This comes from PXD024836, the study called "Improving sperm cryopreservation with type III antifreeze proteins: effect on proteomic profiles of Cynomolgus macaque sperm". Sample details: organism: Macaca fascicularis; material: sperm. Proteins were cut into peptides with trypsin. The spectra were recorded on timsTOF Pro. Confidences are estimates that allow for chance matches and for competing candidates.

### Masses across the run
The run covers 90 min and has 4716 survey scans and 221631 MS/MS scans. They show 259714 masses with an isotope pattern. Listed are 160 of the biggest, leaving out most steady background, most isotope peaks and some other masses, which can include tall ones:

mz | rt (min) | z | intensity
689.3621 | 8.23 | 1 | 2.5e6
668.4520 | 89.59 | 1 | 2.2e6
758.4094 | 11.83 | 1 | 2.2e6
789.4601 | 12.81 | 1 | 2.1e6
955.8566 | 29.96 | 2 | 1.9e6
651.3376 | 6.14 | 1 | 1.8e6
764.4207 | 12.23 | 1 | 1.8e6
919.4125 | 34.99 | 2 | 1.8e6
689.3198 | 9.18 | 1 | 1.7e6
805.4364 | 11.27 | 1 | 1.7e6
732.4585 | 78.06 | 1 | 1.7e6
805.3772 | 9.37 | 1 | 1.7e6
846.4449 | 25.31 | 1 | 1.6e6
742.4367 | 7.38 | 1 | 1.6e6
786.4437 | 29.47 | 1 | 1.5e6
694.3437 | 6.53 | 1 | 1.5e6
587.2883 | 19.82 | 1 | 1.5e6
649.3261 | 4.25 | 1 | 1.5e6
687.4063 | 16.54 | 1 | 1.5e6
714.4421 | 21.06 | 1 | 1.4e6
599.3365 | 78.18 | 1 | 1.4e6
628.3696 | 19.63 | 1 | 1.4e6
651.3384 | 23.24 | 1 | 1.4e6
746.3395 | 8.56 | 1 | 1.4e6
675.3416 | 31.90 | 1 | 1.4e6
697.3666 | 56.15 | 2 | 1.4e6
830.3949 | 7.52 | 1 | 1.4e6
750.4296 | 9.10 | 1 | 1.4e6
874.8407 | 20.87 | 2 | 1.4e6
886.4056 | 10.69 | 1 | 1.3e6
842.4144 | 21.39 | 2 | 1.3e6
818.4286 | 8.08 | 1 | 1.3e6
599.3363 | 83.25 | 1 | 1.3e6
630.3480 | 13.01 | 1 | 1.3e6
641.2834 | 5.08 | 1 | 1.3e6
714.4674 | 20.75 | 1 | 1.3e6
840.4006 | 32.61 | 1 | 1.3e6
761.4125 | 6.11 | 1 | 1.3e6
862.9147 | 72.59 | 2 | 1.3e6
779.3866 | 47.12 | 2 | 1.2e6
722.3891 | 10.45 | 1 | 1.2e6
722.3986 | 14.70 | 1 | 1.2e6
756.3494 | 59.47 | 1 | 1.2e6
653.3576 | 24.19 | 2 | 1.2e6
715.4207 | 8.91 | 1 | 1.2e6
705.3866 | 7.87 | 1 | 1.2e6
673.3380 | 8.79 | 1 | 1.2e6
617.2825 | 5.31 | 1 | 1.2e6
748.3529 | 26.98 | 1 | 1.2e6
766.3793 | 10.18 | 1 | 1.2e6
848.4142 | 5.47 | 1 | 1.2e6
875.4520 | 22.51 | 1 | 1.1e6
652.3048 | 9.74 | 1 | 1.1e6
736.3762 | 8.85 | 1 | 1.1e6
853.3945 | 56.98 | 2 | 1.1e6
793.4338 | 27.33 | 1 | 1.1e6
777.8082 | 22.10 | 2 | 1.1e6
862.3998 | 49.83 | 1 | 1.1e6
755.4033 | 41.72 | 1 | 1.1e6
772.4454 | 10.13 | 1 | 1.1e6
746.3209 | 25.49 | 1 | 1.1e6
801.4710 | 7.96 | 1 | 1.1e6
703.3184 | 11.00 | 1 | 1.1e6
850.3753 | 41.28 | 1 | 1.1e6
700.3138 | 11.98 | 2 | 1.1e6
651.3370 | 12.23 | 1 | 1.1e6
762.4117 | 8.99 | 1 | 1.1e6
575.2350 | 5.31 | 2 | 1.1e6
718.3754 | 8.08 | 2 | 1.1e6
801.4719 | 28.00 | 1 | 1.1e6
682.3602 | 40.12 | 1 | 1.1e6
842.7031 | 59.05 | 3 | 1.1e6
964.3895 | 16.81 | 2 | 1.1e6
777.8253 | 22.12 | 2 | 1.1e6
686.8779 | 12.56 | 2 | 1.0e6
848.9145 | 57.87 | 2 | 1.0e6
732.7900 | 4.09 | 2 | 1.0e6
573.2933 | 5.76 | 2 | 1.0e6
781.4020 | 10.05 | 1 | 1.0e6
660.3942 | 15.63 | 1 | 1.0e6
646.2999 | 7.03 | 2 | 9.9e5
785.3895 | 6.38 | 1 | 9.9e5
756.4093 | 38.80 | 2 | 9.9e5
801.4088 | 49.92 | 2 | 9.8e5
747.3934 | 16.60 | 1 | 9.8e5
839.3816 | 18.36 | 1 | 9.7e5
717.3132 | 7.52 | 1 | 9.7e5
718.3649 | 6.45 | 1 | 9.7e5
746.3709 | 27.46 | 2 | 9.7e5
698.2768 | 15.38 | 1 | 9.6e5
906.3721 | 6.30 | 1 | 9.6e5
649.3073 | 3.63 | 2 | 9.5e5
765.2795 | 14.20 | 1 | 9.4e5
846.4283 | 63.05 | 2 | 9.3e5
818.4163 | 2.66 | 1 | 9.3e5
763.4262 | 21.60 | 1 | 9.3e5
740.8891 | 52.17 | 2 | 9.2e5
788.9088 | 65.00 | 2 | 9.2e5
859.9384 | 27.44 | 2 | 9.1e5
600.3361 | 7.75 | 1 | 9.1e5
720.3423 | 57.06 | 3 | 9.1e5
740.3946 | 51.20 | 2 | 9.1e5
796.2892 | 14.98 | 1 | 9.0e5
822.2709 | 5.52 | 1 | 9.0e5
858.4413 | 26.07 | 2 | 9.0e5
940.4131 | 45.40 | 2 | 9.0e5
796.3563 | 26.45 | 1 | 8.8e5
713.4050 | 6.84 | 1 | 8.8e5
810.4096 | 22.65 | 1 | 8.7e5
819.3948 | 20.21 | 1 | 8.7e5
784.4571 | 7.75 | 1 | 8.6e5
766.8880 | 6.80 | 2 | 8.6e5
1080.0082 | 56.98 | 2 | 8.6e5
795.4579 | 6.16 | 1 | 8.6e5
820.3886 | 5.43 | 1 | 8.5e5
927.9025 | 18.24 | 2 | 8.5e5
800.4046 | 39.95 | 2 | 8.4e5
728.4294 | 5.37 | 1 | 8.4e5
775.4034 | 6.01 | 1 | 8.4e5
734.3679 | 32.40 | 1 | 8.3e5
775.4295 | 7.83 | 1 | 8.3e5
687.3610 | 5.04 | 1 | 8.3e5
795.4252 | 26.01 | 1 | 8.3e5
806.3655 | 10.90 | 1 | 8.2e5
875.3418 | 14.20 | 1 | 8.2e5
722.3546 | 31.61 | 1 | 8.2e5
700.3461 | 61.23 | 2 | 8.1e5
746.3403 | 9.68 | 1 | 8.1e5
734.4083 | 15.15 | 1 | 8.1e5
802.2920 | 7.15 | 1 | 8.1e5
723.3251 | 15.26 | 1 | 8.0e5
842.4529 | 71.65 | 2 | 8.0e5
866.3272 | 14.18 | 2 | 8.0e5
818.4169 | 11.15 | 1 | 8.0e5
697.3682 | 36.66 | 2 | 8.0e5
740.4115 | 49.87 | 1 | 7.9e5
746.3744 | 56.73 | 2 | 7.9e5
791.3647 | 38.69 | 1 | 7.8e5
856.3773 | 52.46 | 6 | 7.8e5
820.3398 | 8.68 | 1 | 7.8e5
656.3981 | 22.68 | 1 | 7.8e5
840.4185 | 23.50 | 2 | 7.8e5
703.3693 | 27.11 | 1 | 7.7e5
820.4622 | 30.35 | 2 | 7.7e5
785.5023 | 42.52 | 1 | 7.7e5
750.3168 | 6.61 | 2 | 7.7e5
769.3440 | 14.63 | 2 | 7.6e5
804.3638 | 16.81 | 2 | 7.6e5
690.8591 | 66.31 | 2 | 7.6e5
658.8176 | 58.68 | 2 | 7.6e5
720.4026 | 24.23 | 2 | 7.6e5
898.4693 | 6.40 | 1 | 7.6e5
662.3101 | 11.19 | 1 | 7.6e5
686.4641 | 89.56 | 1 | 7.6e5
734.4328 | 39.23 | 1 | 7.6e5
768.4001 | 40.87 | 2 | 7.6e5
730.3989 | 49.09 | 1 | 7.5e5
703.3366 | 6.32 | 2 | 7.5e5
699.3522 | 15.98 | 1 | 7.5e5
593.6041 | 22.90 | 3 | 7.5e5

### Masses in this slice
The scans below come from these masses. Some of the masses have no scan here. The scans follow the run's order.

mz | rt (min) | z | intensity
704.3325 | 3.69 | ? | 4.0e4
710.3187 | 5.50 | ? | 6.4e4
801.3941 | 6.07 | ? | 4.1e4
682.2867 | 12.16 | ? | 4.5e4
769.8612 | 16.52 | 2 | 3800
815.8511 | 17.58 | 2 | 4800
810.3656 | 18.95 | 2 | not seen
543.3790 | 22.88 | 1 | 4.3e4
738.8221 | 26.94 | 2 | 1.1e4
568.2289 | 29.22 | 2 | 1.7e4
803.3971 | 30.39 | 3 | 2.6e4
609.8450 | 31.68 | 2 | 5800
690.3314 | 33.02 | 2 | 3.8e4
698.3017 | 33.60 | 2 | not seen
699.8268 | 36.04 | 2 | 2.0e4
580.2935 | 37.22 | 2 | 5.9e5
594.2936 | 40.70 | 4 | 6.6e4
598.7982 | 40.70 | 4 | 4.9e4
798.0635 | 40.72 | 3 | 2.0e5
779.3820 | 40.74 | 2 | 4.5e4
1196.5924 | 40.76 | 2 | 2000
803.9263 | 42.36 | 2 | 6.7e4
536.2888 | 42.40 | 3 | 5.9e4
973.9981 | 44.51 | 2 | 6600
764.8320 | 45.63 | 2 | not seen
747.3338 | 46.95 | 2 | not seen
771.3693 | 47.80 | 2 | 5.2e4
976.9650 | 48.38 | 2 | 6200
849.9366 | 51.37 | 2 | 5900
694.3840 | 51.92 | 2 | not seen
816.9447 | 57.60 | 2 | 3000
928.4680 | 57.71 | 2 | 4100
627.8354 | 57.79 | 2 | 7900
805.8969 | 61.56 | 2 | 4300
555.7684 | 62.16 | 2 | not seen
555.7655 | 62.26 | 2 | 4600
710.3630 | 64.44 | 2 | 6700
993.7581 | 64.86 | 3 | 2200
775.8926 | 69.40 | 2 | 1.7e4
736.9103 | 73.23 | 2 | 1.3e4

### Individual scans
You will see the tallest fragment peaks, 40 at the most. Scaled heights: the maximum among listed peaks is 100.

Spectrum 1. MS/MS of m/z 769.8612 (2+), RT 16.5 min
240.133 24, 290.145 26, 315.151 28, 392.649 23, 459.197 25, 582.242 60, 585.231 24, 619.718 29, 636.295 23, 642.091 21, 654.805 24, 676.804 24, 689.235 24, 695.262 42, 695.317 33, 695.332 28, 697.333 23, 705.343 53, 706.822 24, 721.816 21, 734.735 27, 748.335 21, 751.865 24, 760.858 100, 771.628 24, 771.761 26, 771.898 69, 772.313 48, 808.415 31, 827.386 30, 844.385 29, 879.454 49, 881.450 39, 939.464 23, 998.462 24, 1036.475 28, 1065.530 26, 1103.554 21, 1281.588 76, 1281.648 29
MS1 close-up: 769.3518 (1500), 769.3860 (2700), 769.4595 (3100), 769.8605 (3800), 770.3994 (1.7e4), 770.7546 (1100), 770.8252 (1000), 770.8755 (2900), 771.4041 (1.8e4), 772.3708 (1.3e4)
Putative peptide: EKSEGEALLYEDR
Confidence: very strong, 99%
Fragment assignments:
290.145 y2+ +DR
582.242 y4+ +YE
695.332 y5+ +L
808.415 y6+ +L
879.454 y7+ +A
1065.530 y9+ +GE
1281.588 y11+ +SE
705.343 y12++ +K
240.133 b2-H2O+
939.464 b9-H2O+
760.858 parent-H2O++

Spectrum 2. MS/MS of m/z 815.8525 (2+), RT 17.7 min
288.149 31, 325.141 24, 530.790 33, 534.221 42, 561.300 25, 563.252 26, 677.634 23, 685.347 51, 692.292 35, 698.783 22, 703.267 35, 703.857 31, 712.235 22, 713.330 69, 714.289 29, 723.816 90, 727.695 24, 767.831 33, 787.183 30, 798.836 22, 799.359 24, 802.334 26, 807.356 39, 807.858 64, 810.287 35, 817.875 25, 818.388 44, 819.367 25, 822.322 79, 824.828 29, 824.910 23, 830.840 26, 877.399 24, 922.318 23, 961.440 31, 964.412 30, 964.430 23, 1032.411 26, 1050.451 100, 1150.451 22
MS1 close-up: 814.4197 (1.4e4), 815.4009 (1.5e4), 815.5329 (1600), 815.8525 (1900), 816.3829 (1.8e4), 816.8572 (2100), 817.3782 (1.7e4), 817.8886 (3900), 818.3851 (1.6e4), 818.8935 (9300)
Putative peptide: QSTYTSSYPRPPSC(+57.02)
Confidence: weak, 45%
Fragment assignments:
713.330 y6+
1050.451 y9+ +SSY
563.252 b5-H2O+
807.356 parent-NH3++
807.858 parent-NH3++ isotope

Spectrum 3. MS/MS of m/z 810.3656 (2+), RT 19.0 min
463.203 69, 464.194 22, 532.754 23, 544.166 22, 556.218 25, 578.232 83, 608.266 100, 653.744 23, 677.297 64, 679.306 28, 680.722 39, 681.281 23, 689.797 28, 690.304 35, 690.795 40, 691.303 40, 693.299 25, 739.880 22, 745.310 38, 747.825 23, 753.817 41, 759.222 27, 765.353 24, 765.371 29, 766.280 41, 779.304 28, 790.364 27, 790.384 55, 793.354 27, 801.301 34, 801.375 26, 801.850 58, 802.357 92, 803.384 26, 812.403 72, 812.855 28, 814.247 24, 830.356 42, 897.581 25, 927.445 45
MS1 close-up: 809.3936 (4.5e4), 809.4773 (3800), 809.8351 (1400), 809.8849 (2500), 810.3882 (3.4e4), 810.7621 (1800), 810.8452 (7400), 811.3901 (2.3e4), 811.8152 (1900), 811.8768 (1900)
Putative peptide: IQYC(+57.02)QHLVDQC(+57.02)R
Confidence: very strong, 99%
Fragment assignments:
463.203 y3+ +QC(+57.02)R
578.232 y4+ +D
677.297 y5+ +V
790.384 y6+ +L
927.445 y7+ +H
608.266 y9++ +C(+57.02)Q
689.797 y10++ +Y
753.817 y11++ +Q
693.299 b5+
830.356 b6+ +H
681.281 y10-NH3++
745.310 y11-NH3++
802.357 a6+
801.375 parent-H2O++
801.850 parent-NH3++
690.304 y10++ isotope

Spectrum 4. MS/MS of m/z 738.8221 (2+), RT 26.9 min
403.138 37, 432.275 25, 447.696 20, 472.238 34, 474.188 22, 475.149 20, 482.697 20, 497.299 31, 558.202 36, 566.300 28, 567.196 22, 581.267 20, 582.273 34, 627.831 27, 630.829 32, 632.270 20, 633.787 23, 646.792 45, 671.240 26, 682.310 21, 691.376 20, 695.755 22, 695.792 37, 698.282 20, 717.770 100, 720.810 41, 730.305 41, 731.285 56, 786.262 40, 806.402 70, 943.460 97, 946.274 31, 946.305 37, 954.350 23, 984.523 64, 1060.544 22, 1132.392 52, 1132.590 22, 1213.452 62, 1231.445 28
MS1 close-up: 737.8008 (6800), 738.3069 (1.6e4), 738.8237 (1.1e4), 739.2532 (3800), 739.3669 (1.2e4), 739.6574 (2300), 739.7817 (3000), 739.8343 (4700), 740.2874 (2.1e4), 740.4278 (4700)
Putative peptide: DAESMHDC(+57.02)VSVVK
Confidence: very strong, 99%
Fragment assignments:
432.275 y4+
691.376 y6+ +C(+57.02)V
806.402 y7+ +D
943.460 y8+ +H
472.238 y8++
581.267 y10++ +SM
403.138 b4+
671.240 b6+ +MH
786.262 b7+ +D
946.305 b8+ +C(+57.02)
1132.392 b10+ +VS
1231.445 b11+ +V
1213.452 b11-H2O+
730.305 parent-NH3++

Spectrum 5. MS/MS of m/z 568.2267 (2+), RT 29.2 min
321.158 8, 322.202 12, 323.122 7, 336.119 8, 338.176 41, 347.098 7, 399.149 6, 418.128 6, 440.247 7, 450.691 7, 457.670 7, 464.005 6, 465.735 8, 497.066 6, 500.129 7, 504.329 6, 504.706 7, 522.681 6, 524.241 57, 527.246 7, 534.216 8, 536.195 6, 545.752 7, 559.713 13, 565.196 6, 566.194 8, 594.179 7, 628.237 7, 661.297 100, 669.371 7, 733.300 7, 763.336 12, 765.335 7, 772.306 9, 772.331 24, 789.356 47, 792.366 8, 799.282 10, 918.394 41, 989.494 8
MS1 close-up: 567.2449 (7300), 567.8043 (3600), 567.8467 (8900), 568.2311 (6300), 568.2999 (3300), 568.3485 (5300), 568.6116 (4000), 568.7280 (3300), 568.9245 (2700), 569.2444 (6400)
Putative peptide: GC(+57.02)EQHGEYR
Confidence: very strong, 99%
Fragment assignments:
338.176 y2+ +YR
524.241 y4+ +GE
661.297 y5+ +H
789.356 y6+ +Q
918.394 y7+ +E
347.098 b3+ +GC(+57.02)E
772.331 y6-NH3+
559.713 parent-NH3++

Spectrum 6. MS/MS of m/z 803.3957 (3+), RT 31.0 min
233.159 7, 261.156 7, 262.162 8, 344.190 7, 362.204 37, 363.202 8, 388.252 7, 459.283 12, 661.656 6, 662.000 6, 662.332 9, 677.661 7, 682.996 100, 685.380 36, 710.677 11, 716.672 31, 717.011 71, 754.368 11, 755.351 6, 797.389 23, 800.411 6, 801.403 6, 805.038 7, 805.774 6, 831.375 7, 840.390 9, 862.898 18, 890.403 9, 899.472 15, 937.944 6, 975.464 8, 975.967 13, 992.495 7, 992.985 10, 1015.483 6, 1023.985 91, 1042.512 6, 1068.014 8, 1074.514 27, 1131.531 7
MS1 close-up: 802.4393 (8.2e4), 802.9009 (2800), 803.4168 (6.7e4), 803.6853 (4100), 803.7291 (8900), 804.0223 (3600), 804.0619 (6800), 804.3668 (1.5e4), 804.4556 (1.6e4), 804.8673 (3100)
Putative peptide: FLTPGLTHTM(+15.99)EQHVDPEALQK
Confidence: strong, 90%
Fragment assignments:
388.252 y3+ +LQK
459.283 y4+ +A
685.380 y6+ +PE
800.411 y7+ +D
899.472 y8+ +V
890.403 y15++
1023.985 y18++ +PGL
682.996 y18+++
1074.514 y19++ +T
716.672 y19+++
754.368 y20+++ +L
261.156 b2+ +FL
362.204 b3+ +T
755.351 b13++
1131.531 b20++
831.375 y14-NH3++
937.944 y16-H2O++
1015.483 y18-NH3++
1042.512 y19-CH4SO++
344.190 b3-H2O+
233.159 a2+
797.389 parent-H2O+++
717.011 y19+++ isotope

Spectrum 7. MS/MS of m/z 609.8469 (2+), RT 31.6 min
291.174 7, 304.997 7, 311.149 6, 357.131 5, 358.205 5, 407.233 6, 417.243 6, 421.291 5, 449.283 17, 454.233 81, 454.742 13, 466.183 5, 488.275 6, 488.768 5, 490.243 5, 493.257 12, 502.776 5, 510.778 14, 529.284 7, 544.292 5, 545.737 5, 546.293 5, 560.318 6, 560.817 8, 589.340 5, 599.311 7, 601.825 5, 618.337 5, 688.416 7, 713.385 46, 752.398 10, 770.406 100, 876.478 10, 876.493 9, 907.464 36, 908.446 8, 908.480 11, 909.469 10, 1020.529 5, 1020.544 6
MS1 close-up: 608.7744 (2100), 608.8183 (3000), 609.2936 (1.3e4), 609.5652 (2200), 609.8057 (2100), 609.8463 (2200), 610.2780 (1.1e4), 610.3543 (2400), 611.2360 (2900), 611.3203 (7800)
Putative peptide: VVLHGPQALER
Confidence: very strong, 99%
Fragment assignments:
417.243 y3+ +LER
488.275 y4+ +A
713.385 y6+ +PQ
770.406 y7+ +G
907.464 y8+ +H
454.233 y8++
1020.544 y9+ +L
510.778 y9++
560.318 y10++ +V
449.283 b4+
599.311 y5-NH3+
752.398 y7-H2O+
407.233 VLHG internal
560.817 y10++ isotope

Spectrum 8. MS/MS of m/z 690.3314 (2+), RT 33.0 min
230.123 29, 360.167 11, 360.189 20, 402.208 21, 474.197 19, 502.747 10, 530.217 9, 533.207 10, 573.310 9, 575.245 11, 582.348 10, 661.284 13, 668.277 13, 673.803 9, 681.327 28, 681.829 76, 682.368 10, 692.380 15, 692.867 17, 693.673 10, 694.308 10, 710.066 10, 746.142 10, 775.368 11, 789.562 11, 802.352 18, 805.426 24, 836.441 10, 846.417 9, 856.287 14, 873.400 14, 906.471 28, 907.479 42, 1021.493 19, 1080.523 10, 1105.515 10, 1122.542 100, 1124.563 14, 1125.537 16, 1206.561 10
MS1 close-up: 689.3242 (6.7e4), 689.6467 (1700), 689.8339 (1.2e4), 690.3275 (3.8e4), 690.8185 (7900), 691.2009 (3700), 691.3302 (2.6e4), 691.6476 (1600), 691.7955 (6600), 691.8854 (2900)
Putative peptide: unidentified

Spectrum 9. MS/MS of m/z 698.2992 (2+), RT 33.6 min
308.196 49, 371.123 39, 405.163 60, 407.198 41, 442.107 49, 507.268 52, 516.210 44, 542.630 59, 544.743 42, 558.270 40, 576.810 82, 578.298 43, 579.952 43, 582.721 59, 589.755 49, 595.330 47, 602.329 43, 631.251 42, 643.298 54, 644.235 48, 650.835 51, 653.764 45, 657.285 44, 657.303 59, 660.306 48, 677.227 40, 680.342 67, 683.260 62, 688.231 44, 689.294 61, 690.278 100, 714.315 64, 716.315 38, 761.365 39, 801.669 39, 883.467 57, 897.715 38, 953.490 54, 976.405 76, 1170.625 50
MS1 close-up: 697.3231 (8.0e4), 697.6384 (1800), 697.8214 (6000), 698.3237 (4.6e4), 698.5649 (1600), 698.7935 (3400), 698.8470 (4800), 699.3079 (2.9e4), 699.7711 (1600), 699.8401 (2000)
Putative peptide: unassigned

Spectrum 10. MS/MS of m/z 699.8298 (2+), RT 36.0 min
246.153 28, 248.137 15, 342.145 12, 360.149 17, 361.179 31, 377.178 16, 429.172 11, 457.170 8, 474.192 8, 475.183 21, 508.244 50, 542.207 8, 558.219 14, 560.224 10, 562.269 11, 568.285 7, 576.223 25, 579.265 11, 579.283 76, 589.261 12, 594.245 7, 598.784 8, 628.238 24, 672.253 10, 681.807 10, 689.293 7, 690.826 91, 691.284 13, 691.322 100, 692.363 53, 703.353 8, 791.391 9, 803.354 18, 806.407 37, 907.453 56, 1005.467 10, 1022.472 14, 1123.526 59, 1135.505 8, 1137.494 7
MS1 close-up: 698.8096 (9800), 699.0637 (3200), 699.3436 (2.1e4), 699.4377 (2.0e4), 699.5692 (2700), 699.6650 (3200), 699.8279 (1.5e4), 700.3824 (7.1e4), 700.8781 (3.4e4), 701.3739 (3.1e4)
Putative peptide: QFTDTNLAFN(+0.98)AR
Confidence: very strong, 99%
Fragment assignments:
246.153 y2+ +AR
361.179 y3+ +N(+0.98)
508.244 y4+ +F
579.283 y5+ +A
692.363 y6+ +L
806.407 y7+ +N
907.453 y8+ +T
1022.472 y9+ +D
1123.526 y10+ +T
562.269 y10++
377.178 b3+ +QFT
360.149 b3-NH3+
474.192 b4-H2O+
576.223 b5-NH3+
803.354 b7-NH3+
248.137 a2+
690.826 parent-H2O++
691.322 parent-H2O++ isotope

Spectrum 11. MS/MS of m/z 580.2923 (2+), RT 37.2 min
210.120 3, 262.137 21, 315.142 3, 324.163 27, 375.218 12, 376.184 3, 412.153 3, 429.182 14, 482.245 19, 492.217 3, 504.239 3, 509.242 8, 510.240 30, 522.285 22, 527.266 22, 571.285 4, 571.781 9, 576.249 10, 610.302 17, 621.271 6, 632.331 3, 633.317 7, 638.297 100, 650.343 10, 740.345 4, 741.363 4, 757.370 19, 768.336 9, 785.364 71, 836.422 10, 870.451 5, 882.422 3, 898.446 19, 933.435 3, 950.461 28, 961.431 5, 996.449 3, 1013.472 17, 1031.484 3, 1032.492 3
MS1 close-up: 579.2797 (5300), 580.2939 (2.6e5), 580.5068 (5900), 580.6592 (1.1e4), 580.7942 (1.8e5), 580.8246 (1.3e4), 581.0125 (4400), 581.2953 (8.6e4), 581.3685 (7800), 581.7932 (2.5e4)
Putative peptide: LHWSNFLDK
Confidence: strong, 90%
Fragment assignments:
262.137 y2+ +DK
375.218 y3+ +L
522.285 y4+ +F
638.297 b5+
785.364 b6+ +F
898.446 b7+ +L
1013.472 b8+ +D
621.271 b5-NH3+
768.336 b6-NH3+
996.449 b8-NH3+
610.302 a5+
757.370 a6+
870.451 a7+
571.285 parent-H2O++
571.781 parent-NH3++
376.184 FLD internal

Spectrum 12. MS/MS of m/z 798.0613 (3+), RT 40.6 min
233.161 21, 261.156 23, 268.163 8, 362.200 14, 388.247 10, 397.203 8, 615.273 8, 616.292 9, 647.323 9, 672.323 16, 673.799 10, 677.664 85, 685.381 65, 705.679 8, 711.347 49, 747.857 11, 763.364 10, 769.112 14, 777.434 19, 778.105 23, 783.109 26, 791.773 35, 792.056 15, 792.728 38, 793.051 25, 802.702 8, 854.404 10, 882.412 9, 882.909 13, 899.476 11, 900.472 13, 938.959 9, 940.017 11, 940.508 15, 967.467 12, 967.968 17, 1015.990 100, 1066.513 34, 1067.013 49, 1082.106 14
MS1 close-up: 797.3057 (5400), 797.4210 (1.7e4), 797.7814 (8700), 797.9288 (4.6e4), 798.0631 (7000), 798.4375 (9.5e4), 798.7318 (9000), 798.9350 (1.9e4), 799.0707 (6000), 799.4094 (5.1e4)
Relative to scan 6, the neutral mass is about 16.00 Da lighter. Recurring here: scan 6's b2+, b3+, y3+, y6+ and y8+. Shifted by that mass, divided by the ion's charge: scan 6's y15++ to 882.412, y18++ to 1015.990, y18+++ to 677.664, y19++ to 1066.513, y19+++ to 711.347.
Putative peptide: FLTPGLTHTMEQHVDPEALQK
Confidence: strong, 90%
Fragment assignments:
388.247 y3+ +LQK
685.381 y6+ +PEA
899.476 y8+ +VD
647.323 y11++ +EQH
763.364 y13++ +TM
882.412 y15++ +TH
938.959 y16++ +L
1015.990 y18++ +PG
677.664 y18+++
1066.513 y19++ +T
711.347 y19+++
261.156 b2+ +FL
362.200 b3+ +T
854.404 b15++
967.467 b17++ +PE
233.161 a2+
792.056 parent-H2O+++
268.163 PGL internal
882.909 y15++ isotope
900.472 y8+ isotope
967.968 b17++ isotope
1067.013 y19++ isotope

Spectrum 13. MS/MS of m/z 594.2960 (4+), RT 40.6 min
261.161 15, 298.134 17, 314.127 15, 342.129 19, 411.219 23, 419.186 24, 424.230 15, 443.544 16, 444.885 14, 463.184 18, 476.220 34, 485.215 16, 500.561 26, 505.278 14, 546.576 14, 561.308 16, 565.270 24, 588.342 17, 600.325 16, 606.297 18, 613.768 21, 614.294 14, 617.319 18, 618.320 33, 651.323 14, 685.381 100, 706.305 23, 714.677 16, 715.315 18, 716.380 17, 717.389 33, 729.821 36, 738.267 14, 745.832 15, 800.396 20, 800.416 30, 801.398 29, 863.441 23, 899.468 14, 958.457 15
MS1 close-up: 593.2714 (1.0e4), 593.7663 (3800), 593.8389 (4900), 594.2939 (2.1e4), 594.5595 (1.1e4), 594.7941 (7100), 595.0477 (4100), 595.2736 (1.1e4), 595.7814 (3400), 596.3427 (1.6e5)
Putative peptide: FLT(-18.01)PGLTHTMEQHVDPEALQK
Confidence: very weak, 15%
Could also be: FLTPGLTHT(-18.01)MEQHVDPEALQK - very weak, 10%; FLTPGLT(-18.01)HTMEQHVDPEALQK - very weak, 10%; FLTPGLTHTME(-18.01)QHVDPEALQK - very weak, 5%
The site of the modification is ambiguous.
Fragment assignments, taking the likeliest candidate:
588.342 y5+
685.381 y6+ +P
800.416 y7+ +D
899.468 y8+ +V
261.161 b2+ +FL
958.457 b17++
342.129 DPE internal

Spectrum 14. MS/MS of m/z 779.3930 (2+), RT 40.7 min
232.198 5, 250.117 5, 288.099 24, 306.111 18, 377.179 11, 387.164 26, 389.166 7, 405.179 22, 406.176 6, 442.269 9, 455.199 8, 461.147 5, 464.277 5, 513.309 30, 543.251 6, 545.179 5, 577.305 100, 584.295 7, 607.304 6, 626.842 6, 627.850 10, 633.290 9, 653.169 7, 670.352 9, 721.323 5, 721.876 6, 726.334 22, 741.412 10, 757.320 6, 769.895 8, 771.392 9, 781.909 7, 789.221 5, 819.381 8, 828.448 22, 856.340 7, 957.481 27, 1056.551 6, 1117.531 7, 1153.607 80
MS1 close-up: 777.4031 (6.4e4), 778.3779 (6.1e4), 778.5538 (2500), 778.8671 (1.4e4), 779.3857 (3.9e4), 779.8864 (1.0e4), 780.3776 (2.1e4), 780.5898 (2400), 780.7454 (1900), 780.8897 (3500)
Putative peptide: SMSVPVESDIAPVAR
Confidence: very strong, 99%
Fragment assignments:
442.269 y4+
513.309 y5+ +A
741.412 y7+ +DI
828.448 y8+ +S
957.481 y9+ +E
1056.551 y10+ +V
1153.607 y11+ +P
577.305 y11++
626.842 y12++ +V
670.352 y13++ +S
306.111 b3+ +SMS
405.179 b4+ +V
288.099 b3-H2O+
387.164 b4-H2O+
377.179 a4+

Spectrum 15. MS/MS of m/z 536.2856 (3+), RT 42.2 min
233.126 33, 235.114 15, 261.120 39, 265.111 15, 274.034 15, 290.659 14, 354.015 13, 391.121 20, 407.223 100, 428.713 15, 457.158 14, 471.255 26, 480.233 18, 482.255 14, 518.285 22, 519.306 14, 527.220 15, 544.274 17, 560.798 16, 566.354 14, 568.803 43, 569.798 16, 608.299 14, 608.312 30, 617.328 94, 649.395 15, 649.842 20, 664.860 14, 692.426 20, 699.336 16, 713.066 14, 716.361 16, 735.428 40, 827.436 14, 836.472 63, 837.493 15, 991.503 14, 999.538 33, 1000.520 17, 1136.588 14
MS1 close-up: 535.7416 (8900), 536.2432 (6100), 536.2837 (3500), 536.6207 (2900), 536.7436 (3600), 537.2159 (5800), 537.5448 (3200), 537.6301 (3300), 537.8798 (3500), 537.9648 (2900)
Putative peptide: PYIPHYTSLKPYK
Confidence: very strong, 99%
Fragment assignments:
407.223 y3+ +PYK
735.428 y6+ +SLK
836.472 y7+ +T
999.538 y8+ +Y
1136.588 y9+ +H
568.803 y9++
617.328 y10++ +P
261.120 b2+ +PY
471.255 b4+ +IP
608.312 b5+ +H
480.233 b8++ +YTS
518.285 y4-NH3+
664.860 y11-H2O++
233.126 a2+
235.114 PH internal
699.336 PHYTSL internal

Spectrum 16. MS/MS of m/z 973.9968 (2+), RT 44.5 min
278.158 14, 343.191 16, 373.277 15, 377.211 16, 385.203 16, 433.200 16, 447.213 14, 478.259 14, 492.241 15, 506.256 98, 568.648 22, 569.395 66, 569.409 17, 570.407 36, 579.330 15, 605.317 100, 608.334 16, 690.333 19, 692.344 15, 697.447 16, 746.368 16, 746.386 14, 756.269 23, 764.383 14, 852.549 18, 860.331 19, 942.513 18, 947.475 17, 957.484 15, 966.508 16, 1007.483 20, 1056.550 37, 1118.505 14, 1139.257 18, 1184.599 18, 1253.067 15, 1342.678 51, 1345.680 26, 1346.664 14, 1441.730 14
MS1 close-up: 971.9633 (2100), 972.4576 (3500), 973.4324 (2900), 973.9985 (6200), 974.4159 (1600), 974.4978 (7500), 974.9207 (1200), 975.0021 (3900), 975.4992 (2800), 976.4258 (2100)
Putative peptide: TQLYVSAQDEDQPVLLK
Confidence: strong, 90%
Fragment assignments:
373.277 y3+ +LLK
569.395 y5+ +PV
697.447 y6+ +Q
1056.550 y9+ +DED
1184.599 y10+ +Q
1342.678 y12+ +SA
1441.730 y13+ +V
343.191 b3+ +TQL
506.256 b4+ +Y
605.317 b5+ +V
692.344 b6+ +S
746.368 b7-NH3+
1118.505 b10-NH3+
478.259 a4+

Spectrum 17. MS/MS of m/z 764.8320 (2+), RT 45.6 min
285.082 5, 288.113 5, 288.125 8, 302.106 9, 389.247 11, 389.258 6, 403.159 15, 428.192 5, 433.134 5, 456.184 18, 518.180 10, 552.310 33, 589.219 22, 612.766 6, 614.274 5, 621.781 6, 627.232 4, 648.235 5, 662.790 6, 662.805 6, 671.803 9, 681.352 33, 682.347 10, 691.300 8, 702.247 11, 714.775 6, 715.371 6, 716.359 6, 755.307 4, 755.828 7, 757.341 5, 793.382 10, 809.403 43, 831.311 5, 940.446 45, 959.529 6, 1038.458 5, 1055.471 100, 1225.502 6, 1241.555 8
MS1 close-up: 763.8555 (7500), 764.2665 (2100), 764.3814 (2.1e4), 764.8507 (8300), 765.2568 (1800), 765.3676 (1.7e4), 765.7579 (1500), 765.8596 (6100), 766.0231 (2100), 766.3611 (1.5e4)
Putative peptide: ADTWDMQEYITR
Confidence: very strong, 99%
Fragment assignments:
389.247 y3+ +ITR
552.310 y4+ +Y
681.352 y5+ +E
809.403 y6+ +Q
940.446 y7+ +M
1055.471 y8+ +D
1241.555 y9+ +W
671.803 y10++ +T
288.113 b3+ +ADT
589.219 b5+ +WD
1038.458 y8-NH3+
612.766 y9-NH3++
662.805 y10-H2O++
456.184 b4-H2O+
702.247 b6-H2O+
755.828 parent-H2O++
403.159 DTW internal
518.180 DTWD internal

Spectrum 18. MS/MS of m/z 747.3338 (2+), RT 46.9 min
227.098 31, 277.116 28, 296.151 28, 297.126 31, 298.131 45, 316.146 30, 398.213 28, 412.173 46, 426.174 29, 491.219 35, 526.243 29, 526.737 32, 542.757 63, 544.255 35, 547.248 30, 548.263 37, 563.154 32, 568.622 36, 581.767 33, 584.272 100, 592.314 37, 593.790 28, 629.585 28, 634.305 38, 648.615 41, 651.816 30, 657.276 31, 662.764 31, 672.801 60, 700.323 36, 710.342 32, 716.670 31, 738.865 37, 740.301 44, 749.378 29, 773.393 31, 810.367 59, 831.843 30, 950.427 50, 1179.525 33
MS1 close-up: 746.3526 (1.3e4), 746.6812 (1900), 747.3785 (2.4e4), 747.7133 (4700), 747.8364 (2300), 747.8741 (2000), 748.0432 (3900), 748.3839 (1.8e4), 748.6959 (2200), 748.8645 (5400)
Putative peptide: FHLGEPEASTQFM
Confidence: strong, 90%
Fragment assignments:
297.126 y2+ +FM
398.213 b3+ +FHL
584.272 b5+ +GE
810.367 b7+ +PE
672.801 b12++
950.427 b9-H2O+
526.243 b10-H2O++
1179.525 b11-H2O+

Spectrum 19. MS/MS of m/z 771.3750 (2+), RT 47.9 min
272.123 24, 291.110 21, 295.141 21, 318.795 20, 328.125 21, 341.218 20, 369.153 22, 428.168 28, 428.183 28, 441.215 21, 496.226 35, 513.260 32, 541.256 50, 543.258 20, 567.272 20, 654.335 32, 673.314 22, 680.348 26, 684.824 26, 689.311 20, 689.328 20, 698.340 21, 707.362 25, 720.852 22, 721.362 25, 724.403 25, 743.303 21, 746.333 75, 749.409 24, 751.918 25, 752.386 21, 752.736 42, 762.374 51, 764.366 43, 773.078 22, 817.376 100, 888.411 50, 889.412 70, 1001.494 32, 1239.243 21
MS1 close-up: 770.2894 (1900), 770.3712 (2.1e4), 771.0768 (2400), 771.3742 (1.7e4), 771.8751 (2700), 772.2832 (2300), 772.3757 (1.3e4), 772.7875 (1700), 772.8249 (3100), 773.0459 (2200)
Putative peptide: TPNDLLAAGFEEHK
Confidence: very strong, 99%
Fragment assignments:
689.328 y5+
746.333 y6+ +G
817.376 y7+ +A
888.411 y8+ +A
1001.494 y9+ +L
720.852 y13++
428.183 b4+
541.256 b5+ +L
654.335 b6+ +L
295.141 b3-H2O+
707.362 b7-H2O+
513.260 a5+
762.374 parent-H2O++

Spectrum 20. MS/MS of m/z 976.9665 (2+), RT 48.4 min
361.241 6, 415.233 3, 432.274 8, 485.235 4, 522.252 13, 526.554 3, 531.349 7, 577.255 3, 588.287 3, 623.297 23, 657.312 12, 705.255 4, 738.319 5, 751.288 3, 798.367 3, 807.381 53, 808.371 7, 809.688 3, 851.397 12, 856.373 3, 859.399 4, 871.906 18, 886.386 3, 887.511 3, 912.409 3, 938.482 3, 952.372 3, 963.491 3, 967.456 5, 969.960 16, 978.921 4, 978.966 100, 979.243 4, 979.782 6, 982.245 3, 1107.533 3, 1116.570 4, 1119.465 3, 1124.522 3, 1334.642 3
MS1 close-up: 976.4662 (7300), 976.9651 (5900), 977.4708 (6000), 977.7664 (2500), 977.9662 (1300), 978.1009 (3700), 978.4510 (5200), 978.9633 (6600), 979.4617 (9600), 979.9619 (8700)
Putative peptide: AFEC(+57.02)DTLDNNEIVATIK
Confidence: strong, 85%
Fragment assignments:
361.241 y3+ +TIK
432.274 y4+ +A
531.349 y5+ +V
887.511 y8+ +NEI
1116.570 y10+ +DN
952.372 b8+
859.399 y15-NH3++

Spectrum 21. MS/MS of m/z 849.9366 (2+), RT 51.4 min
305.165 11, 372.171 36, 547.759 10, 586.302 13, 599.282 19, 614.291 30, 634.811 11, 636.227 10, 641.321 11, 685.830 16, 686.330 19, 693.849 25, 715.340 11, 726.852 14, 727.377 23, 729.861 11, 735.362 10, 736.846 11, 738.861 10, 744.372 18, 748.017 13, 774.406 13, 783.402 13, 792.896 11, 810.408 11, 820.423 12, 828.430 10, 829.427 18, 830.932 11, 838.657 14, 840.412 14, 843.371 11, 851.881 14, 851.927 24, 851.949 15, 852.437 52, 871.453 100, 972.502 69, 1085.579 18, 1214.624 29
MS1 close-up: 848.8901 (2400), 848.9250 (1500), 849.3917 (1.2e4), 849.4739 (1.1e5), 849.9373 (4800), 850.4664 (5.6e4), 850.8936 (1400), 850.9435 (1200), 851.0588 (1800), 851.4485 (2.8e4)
Putative peptide: ELELELTPQGTLAER
Confidence: strong, 90%
Fragment assignments:
774.406 y7+
871.453 y8+ +P
972.502 y9+ +T
1085.579 y10+ +L
1214.624 y11+ +E
372.171 b3+ +ELE
614.291 b5+ +LE
727.377 b6+ +L
828.430 b7+ +T
810.408 b7-H2O+
586.302 a5+

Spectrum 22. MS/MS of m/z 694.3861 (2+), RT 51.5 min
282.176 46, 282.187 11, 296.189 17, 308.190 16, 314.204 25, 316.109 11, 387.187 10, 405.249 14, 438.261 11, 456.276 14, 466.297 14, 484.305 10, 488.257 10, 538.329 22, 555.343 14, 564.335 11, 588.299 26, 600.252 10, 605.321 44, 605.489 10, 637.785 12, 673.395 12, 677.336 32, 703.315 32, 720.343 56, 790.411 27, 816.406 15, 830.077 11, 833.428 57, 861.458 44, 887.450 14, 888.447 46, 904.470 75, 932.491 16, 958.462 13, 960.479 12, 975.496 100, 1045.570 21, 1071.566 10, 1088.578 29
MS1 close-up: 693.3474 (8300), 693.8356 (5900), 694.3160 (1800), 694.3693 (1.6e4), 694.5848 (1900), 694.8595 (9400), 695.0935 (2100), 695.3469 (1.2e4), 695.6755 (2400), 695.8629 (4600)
Putative peptide: VSILAAIDEASK(+43.01)K
Confidence: moderate, 80%
Could also be: VSILAAIDEASKK(+43.01) - very weak, 5%
The site of the modification is ambiguous.
Fragment assignments, taking the likeliest candidate:
405.249 y3+ +SK(+43.01)K
605.321 y5+ +EA
720.343 y6+ +D
833.428 y7+ +I
904.470 y8+ +A
975.496 y9+ +A
488.257 y9++
1088.578 y10+ +L
484.305 b5+
555.343 b6+ +A
588.299 y5-NH3+
703.315 y6-NH3+
816.406 y7-NH3+
887.450 y8-NH3+
958.462 y9-NH3+
1071.566 y10-NH3+
282.176 b3-H2O+
466.297 b5-H2O+
314.204 SIL internal
316.109 DEA internal

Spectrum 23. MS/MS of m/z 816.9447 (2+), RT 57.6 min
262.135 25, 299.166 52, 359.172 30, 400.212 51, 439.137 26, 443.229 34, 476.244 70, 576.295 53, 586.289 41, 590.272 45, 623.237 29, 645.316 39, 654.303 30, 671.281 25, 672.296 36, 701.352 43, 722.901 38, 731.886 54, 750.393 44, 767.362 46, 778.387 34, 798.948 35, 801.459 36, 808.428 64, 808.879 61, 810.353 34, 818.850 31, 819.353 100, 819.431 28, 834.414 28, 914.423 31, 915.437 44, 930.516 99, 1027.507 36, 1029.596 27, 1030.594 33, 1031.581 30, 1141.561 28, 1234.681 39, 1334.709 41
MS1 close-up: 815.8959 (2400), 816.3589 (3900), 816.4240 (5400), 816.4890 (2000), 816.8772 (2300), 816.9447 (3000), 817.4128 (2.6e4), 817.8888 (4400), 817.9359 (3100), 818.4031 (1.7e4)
Putative peptide: VAQTGFVENINSILK
Confidence: strong, 90%
Fragment assignments:
930.516 y8+
1334.709 y12+
731.886 y13++ +Q
299.166 b3+ +VAQ
400.212 b4+ +T
586.289 b6-H2O+
808.428 parent-NH3++

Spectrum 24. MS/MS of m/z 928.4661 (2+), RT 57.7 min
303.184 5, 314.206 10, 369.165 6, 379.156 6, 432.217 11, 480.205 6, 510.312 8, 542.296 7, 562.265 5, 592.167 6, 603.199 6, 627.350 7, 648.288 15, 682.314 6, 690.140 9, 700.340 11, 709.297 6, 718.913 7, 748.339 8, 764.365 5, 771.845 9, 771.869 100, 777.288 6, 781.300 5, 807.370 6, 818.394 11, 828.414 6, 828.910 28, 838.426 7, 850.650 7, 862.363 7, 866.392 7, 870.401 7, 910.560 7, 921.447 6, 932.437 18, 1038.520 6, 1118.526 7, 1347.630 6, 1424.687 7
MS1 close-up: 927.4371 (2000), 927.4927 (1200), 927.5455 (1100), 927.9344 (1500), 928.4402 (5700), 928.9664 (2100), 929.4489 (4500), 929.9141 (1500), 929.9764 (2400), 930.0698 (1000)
Putative peptide: no confident match

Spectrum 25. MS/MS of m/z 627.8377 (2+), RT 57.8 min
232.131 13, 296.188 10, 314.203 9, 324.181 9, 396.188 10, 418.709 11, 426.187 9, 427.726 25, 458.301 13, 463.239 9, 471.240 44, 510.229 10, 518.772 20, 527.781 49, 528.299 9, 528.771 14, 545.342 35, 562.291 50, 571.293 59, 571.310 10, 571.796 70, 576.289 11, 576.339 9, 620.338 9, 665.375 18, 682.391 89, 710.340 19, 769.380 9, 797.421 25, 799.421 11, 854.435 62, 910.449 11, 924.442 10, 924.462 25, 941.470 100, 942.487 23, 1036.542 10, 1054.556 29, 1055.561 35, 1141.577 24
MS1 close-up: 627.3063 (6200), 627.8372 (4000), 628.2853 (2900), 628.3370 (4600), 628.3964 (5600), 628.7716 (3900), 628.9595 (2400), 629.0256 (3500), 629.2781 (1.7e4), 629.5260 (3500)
Putative peptide: ISLSGDHSIIGR
Confidence: very strong, 99%
Fragment assignments:
458.301 y4+
545.342 y5+ +S
682.391 y6+ +H
797.421 y7+ +D
854.435 y8+ +G
427.726 y8++
941.470 y9+ +S
471.240 y9++
1054.556 y10+ +L
527.781 y10++
1141.577 y11+ +S
571.293 y11++
314.203 b3+ +ISL
710.340 b7+
910.449 b9+ +SI
528.299 y5-NH3+
665.375 y6-NH3+
924.462 y9-NH3+
1036.542 y10-H2O+
518.772 y10-H2O++
562.291 y11-H2O++
571.796 y11++ isotope
1055.561 y10+ isotope

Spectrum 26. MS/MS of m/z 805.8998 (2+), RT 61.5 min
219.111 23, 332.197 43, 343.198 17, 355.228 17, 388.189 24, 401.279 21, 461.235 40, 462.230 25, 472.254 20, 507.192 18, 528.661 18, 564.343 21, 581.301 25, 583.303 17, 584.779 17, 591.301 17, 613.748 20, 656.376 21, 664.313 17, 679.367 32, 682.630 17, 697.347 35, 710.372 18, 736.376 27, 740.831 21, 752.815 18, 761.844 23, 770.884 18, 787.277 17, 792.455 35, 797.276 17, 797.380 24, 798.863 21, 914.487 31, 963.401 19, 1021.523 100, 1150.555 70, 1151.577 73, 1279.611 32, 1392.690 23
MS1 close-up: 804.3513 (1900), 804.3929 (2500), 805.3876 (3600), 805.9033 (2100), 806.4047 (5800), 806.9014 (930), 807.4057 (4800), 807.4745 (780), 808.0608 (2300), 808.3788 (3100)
Putative peptide: AFLEENN(+0.98)LDYIIR
Confidence: strong, 85%
Could also be: AFLEEN(+0.98)NLDYIIR - very weak, 15%
The site of the modification is ambiguous.
Fragment assignments, taking the likeliest candidate:
401.279 y3+ +IIR
564.343 y4+ +Y
679.367 y5+ +D
792.455 y6+ +L
1021.523 y8+ +NN(+0.98)
1150.555 y9+ +E
1279.611 y10+ +E
1392.690 y11+ +L
219.111 b2+ +AF
332.197 b3+ +L
461.235 b4+ +E
797.380 parent-NH3++

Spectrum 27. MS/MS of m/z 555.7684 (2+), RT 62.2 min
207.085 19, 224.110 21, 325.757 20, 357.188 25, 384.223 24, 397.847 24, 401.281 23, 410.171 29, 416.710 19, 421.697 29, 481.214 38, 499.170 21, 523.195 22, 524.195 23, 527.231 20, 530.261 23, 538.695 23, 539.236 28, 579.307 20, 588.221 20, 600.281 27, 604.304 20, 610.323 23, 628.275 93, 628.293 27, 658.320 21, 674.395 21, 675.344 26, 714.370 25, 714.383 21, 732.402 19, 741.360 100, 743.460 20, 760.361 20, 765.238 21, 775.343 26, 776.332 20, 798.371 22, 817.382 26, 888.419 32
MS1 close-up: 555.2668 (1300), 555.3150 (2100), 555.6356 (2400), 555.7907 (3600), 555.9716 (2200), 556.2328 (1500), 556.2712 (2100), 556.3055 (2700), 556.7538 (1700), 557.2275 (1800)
Putative peptide: ANHSAFLFGF
Confidence: very strong, 98%
Fragment assignments:
410.171 b4+
481.214 b5+ +A
628.293 b6+ +F
741.360 b7+ +L
888.419 b8+ +F
600.281 a6+

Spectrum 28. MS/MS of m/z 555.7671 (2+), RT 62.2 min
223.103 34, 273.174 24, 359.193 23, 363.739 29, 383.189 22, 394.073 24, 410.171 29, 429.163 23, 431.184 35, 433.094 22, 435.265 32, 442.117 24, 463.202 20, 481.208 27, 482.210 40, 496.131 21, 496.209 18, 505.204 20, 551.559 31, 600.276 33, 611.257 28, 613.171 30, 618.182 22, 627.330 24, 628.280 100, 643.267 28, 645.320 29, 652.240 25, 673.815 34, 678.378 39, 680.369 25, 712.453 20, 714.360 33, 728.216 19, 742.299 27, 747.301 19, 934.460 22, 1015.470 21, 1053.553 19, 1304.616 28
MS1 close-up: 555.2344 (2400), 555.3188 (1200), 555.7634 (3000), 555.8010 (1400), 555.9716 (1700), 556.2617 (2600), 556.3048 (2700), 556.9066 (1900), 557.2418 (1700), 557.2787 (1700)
Same precursor as scan 27 and at about the same time. The peaks in common include that scan's b4+, b5+ and b6+.
Putative peptide: ANHSAFLFGF
Confidence: weak, 50%
Fragment assignments:
410.171 b4+
481.208 b5+ +A
628.280 b6+ +F
463.202 b5-H2O+
611.257 b6-NH3+

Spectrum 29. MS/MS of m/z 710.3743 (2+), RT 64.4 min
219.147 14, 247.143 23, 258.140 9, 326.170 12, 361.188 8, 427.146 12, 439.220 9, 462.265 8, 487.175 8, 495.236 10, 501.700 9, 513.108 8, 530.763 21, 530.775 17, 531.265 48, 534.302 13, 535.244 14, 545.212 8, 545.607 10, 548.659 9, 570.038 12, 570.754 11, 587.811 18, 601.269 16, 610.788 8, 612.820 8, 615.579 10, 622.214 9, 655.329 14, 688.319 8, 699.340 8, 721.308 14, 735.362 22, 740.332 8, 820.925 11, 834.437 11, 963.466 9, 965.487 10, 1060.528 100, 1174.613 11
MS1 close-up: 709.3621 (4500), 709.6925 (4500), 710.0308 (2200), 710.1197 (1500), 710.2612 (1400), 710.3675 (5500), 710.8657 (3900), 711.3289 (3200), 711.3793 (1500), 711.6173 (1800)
Putative peptide: FVIPEVLSEMQK
Confidence: very strong, 99%
Fragment assignments:
535.244 y4+
735.362 y6+ +LS
834.437 y7+ +V
963.466 y8+ +E
1060.528 y9+ +P
530.775 y9++
247.143 b2+ +FV
258.140 y2-NH3+
219.147 a2+
326.170 PEV internal
655.329 PEVLSE internal

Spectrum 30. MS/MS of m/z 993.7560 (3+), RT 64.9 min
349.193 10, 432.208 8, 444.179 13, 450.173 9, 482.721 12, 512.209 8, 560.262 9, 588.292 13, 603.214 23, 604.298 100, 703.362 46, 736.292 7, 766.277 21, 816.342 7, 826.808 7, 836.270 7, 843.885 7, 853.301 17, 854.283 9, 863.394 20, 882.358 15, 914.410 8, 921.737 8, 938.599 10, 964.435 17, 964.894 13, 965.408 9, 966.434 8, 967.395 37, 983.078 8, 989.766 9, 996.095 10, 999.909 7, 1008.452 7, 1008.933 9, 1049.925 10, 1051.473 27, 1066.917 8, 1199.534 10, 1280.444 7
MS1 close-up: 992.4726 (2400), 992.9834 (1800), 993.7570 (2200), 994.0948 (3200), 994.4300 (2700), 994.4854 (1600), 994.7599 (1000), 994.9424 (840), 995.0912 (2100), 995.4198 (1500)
Putative peptide: QANC(+57.02)EYSIWQGDESLFSTC(+57.02)VPSTSGR
Confidence: strong, 90%
Fragment assignments:
604.298 y6+
703.362 y7+ +V
863.394 y8+ +C(+57.02)
432.208 y8++
964.435 y9+ +T
482.721 y9++
1051.473 y10+ +S
914.410 y17++
603.214 b5+
766.277 b6+ +Y
853.301 b7+ +S
836.270 b7-NH3+

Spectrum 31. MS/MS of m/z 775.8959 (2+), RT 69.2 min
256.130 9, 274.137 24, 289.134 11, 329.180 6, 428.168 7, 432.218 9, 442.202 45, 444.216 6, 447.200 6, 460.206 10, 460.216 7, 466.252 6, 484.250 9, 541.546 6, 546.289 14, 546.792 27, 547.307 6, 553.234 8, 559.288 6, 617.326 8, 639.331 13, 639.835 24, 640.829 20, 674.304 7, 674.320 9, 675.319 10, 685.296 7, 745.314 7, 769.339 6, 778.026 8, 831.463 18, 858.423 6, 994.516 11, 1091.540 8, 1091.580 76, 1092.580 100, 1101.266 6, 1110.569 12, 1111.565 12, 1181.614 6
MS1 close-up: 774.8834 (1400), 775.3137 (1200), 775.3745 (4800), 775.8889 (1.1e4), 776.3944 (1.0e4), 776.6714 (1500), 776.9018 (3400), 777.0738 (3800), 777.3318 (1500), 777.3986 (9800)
Putative peptide: TATWPYLNWIASK
Confidence: strong, 90%
Fragment assignments:
831.463 y7+
994.516 y8+ +Y
1091.580 y9+ +P
546.289 y9++
639.331 y10++ +W
274.137 b3+ +TAT
460.216 b4+ +W
256.130 b3-H2O+
442.202 b4-H2O+
432.218 a4+
447.200 WPY internal
674.320 PYLNW internal
1092.580 y9+ isotope

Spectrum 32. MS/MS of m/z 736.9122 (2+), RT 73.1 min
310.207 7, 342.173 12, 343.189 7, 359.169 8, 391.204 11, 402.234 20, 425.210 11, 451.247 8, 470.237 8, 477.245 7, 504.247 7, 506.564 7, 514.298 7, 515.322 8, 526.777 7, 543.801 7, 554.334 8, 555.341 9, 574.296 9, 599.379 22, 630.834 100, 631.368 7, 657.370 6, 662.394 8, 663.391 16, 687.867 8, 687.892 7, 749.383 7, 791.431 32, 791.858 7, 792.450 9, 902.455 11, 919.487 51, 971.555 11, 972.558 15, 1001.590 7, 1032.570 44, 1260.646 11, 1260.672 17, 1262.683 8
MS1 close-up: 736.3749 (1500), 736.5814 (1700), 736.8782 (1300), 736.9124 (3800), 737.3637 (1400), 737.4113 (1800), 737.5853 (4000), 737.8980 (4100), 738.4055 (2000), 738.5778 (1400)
Putative peptide: VIPMLQEFIINR
Confidence: very strong, 99%
Fragment assignments:
402.234 y3+ +INR
515.322 y4+ +I
662.394 y5+ +F
791.431 y6+ +E
919.487 y7+ +Q
1032.570 y8+ +L
1260.672 y10+ +PM
630.834 y10++
310.207 b3+ +VIP
554.334 b5+ +ML
902.455 y7-NH3+
451.247 y7-H2O++
470.237 PMLQ internal

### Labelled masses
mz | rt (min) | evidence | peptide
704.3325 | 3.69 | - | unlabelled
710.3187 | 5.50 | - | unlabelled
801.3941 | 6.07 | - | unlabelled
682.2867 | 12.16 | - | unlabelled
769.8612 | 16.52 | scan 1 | EKSEGEALLYEDR
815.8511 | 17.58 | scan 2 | QSTYTSSYPRPPSC(+57.02) (only a guess)
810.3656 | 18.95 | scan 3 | IQYC(+57.02)QHLVDQC(+57.02)R
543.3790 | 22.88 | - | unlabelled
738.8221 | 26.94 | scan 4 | DAESMHDC(+57.02)VSVVK
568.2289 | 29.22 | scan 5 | GC(+57.02)EQHGEYR
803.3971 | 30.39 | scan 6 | FLTPGLTHTM(+15.99)EQHVDPEALQK
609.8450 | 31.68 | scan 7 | VVLHGPQALER
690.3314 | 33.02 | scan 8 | unlabelled
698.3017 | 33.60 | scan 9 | unlabelled
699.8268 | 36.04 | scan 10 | QFTDTNLAFN(+0.98)AR
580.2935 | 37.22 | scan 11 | LHWSNFLDK
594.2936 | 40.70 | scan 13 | FLT(-18.01)PGLTHTMEQHVDPEALQK (only a guess)
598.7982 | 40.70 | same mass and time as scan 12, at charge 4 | FLTPGLTHTMEQHVDPEALQK
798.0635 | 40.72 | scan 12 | FLTPGLTHTMEQHVDPEALQK
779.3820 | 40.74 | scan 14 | SMSVPVESDIAPVAR
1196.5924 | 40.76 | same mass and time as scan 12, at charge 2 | FLTPGLTHTMEQHVDPEALQK
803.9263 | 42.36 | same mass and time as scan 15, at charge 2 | PYIPHYTSLKPYK
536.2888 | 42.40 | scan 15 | PYIPHYTSLKPYK
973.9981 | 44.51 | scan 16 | TQLYVSAQDEDQPVLLK
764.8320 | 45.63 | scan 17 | ADTWDMQEYITR
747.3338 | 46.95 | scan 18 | FHLGEPEASTQFM
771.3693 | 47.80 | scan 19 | TPNDLLAAGFEEHK
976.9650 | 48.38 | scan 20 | AFEC(+57.02)DTLDNNEIVATIK
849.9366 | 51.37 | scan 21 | ELELELTPQGTLAER
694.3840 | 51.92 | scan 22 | VSILAAIDEASK(+43.01)K (site uncertain)
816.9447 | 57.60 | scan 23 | VAQTGFVENINSILK
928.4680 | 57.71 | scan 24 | unlabelled
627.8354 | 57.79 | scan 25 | ISLSGDHSIIGR
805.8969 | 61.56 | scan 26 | AFLEENN(+0.98)LDYIIR (site uncertain)
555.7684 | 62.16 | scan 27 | ANHSAFLFGF
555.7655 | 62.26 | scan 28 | ANHSAFLFGF (uncertain)
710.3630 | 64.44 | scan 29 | FVIPEVLSEMQK
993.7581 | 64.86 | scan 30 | QANC(+57.02)EYSIWQGDESLFSTC(+57.02)VPSTSGR
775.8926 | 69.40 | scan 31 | TATWPYLNWIASK
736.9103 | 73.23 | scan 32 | VIPMLQEFIINR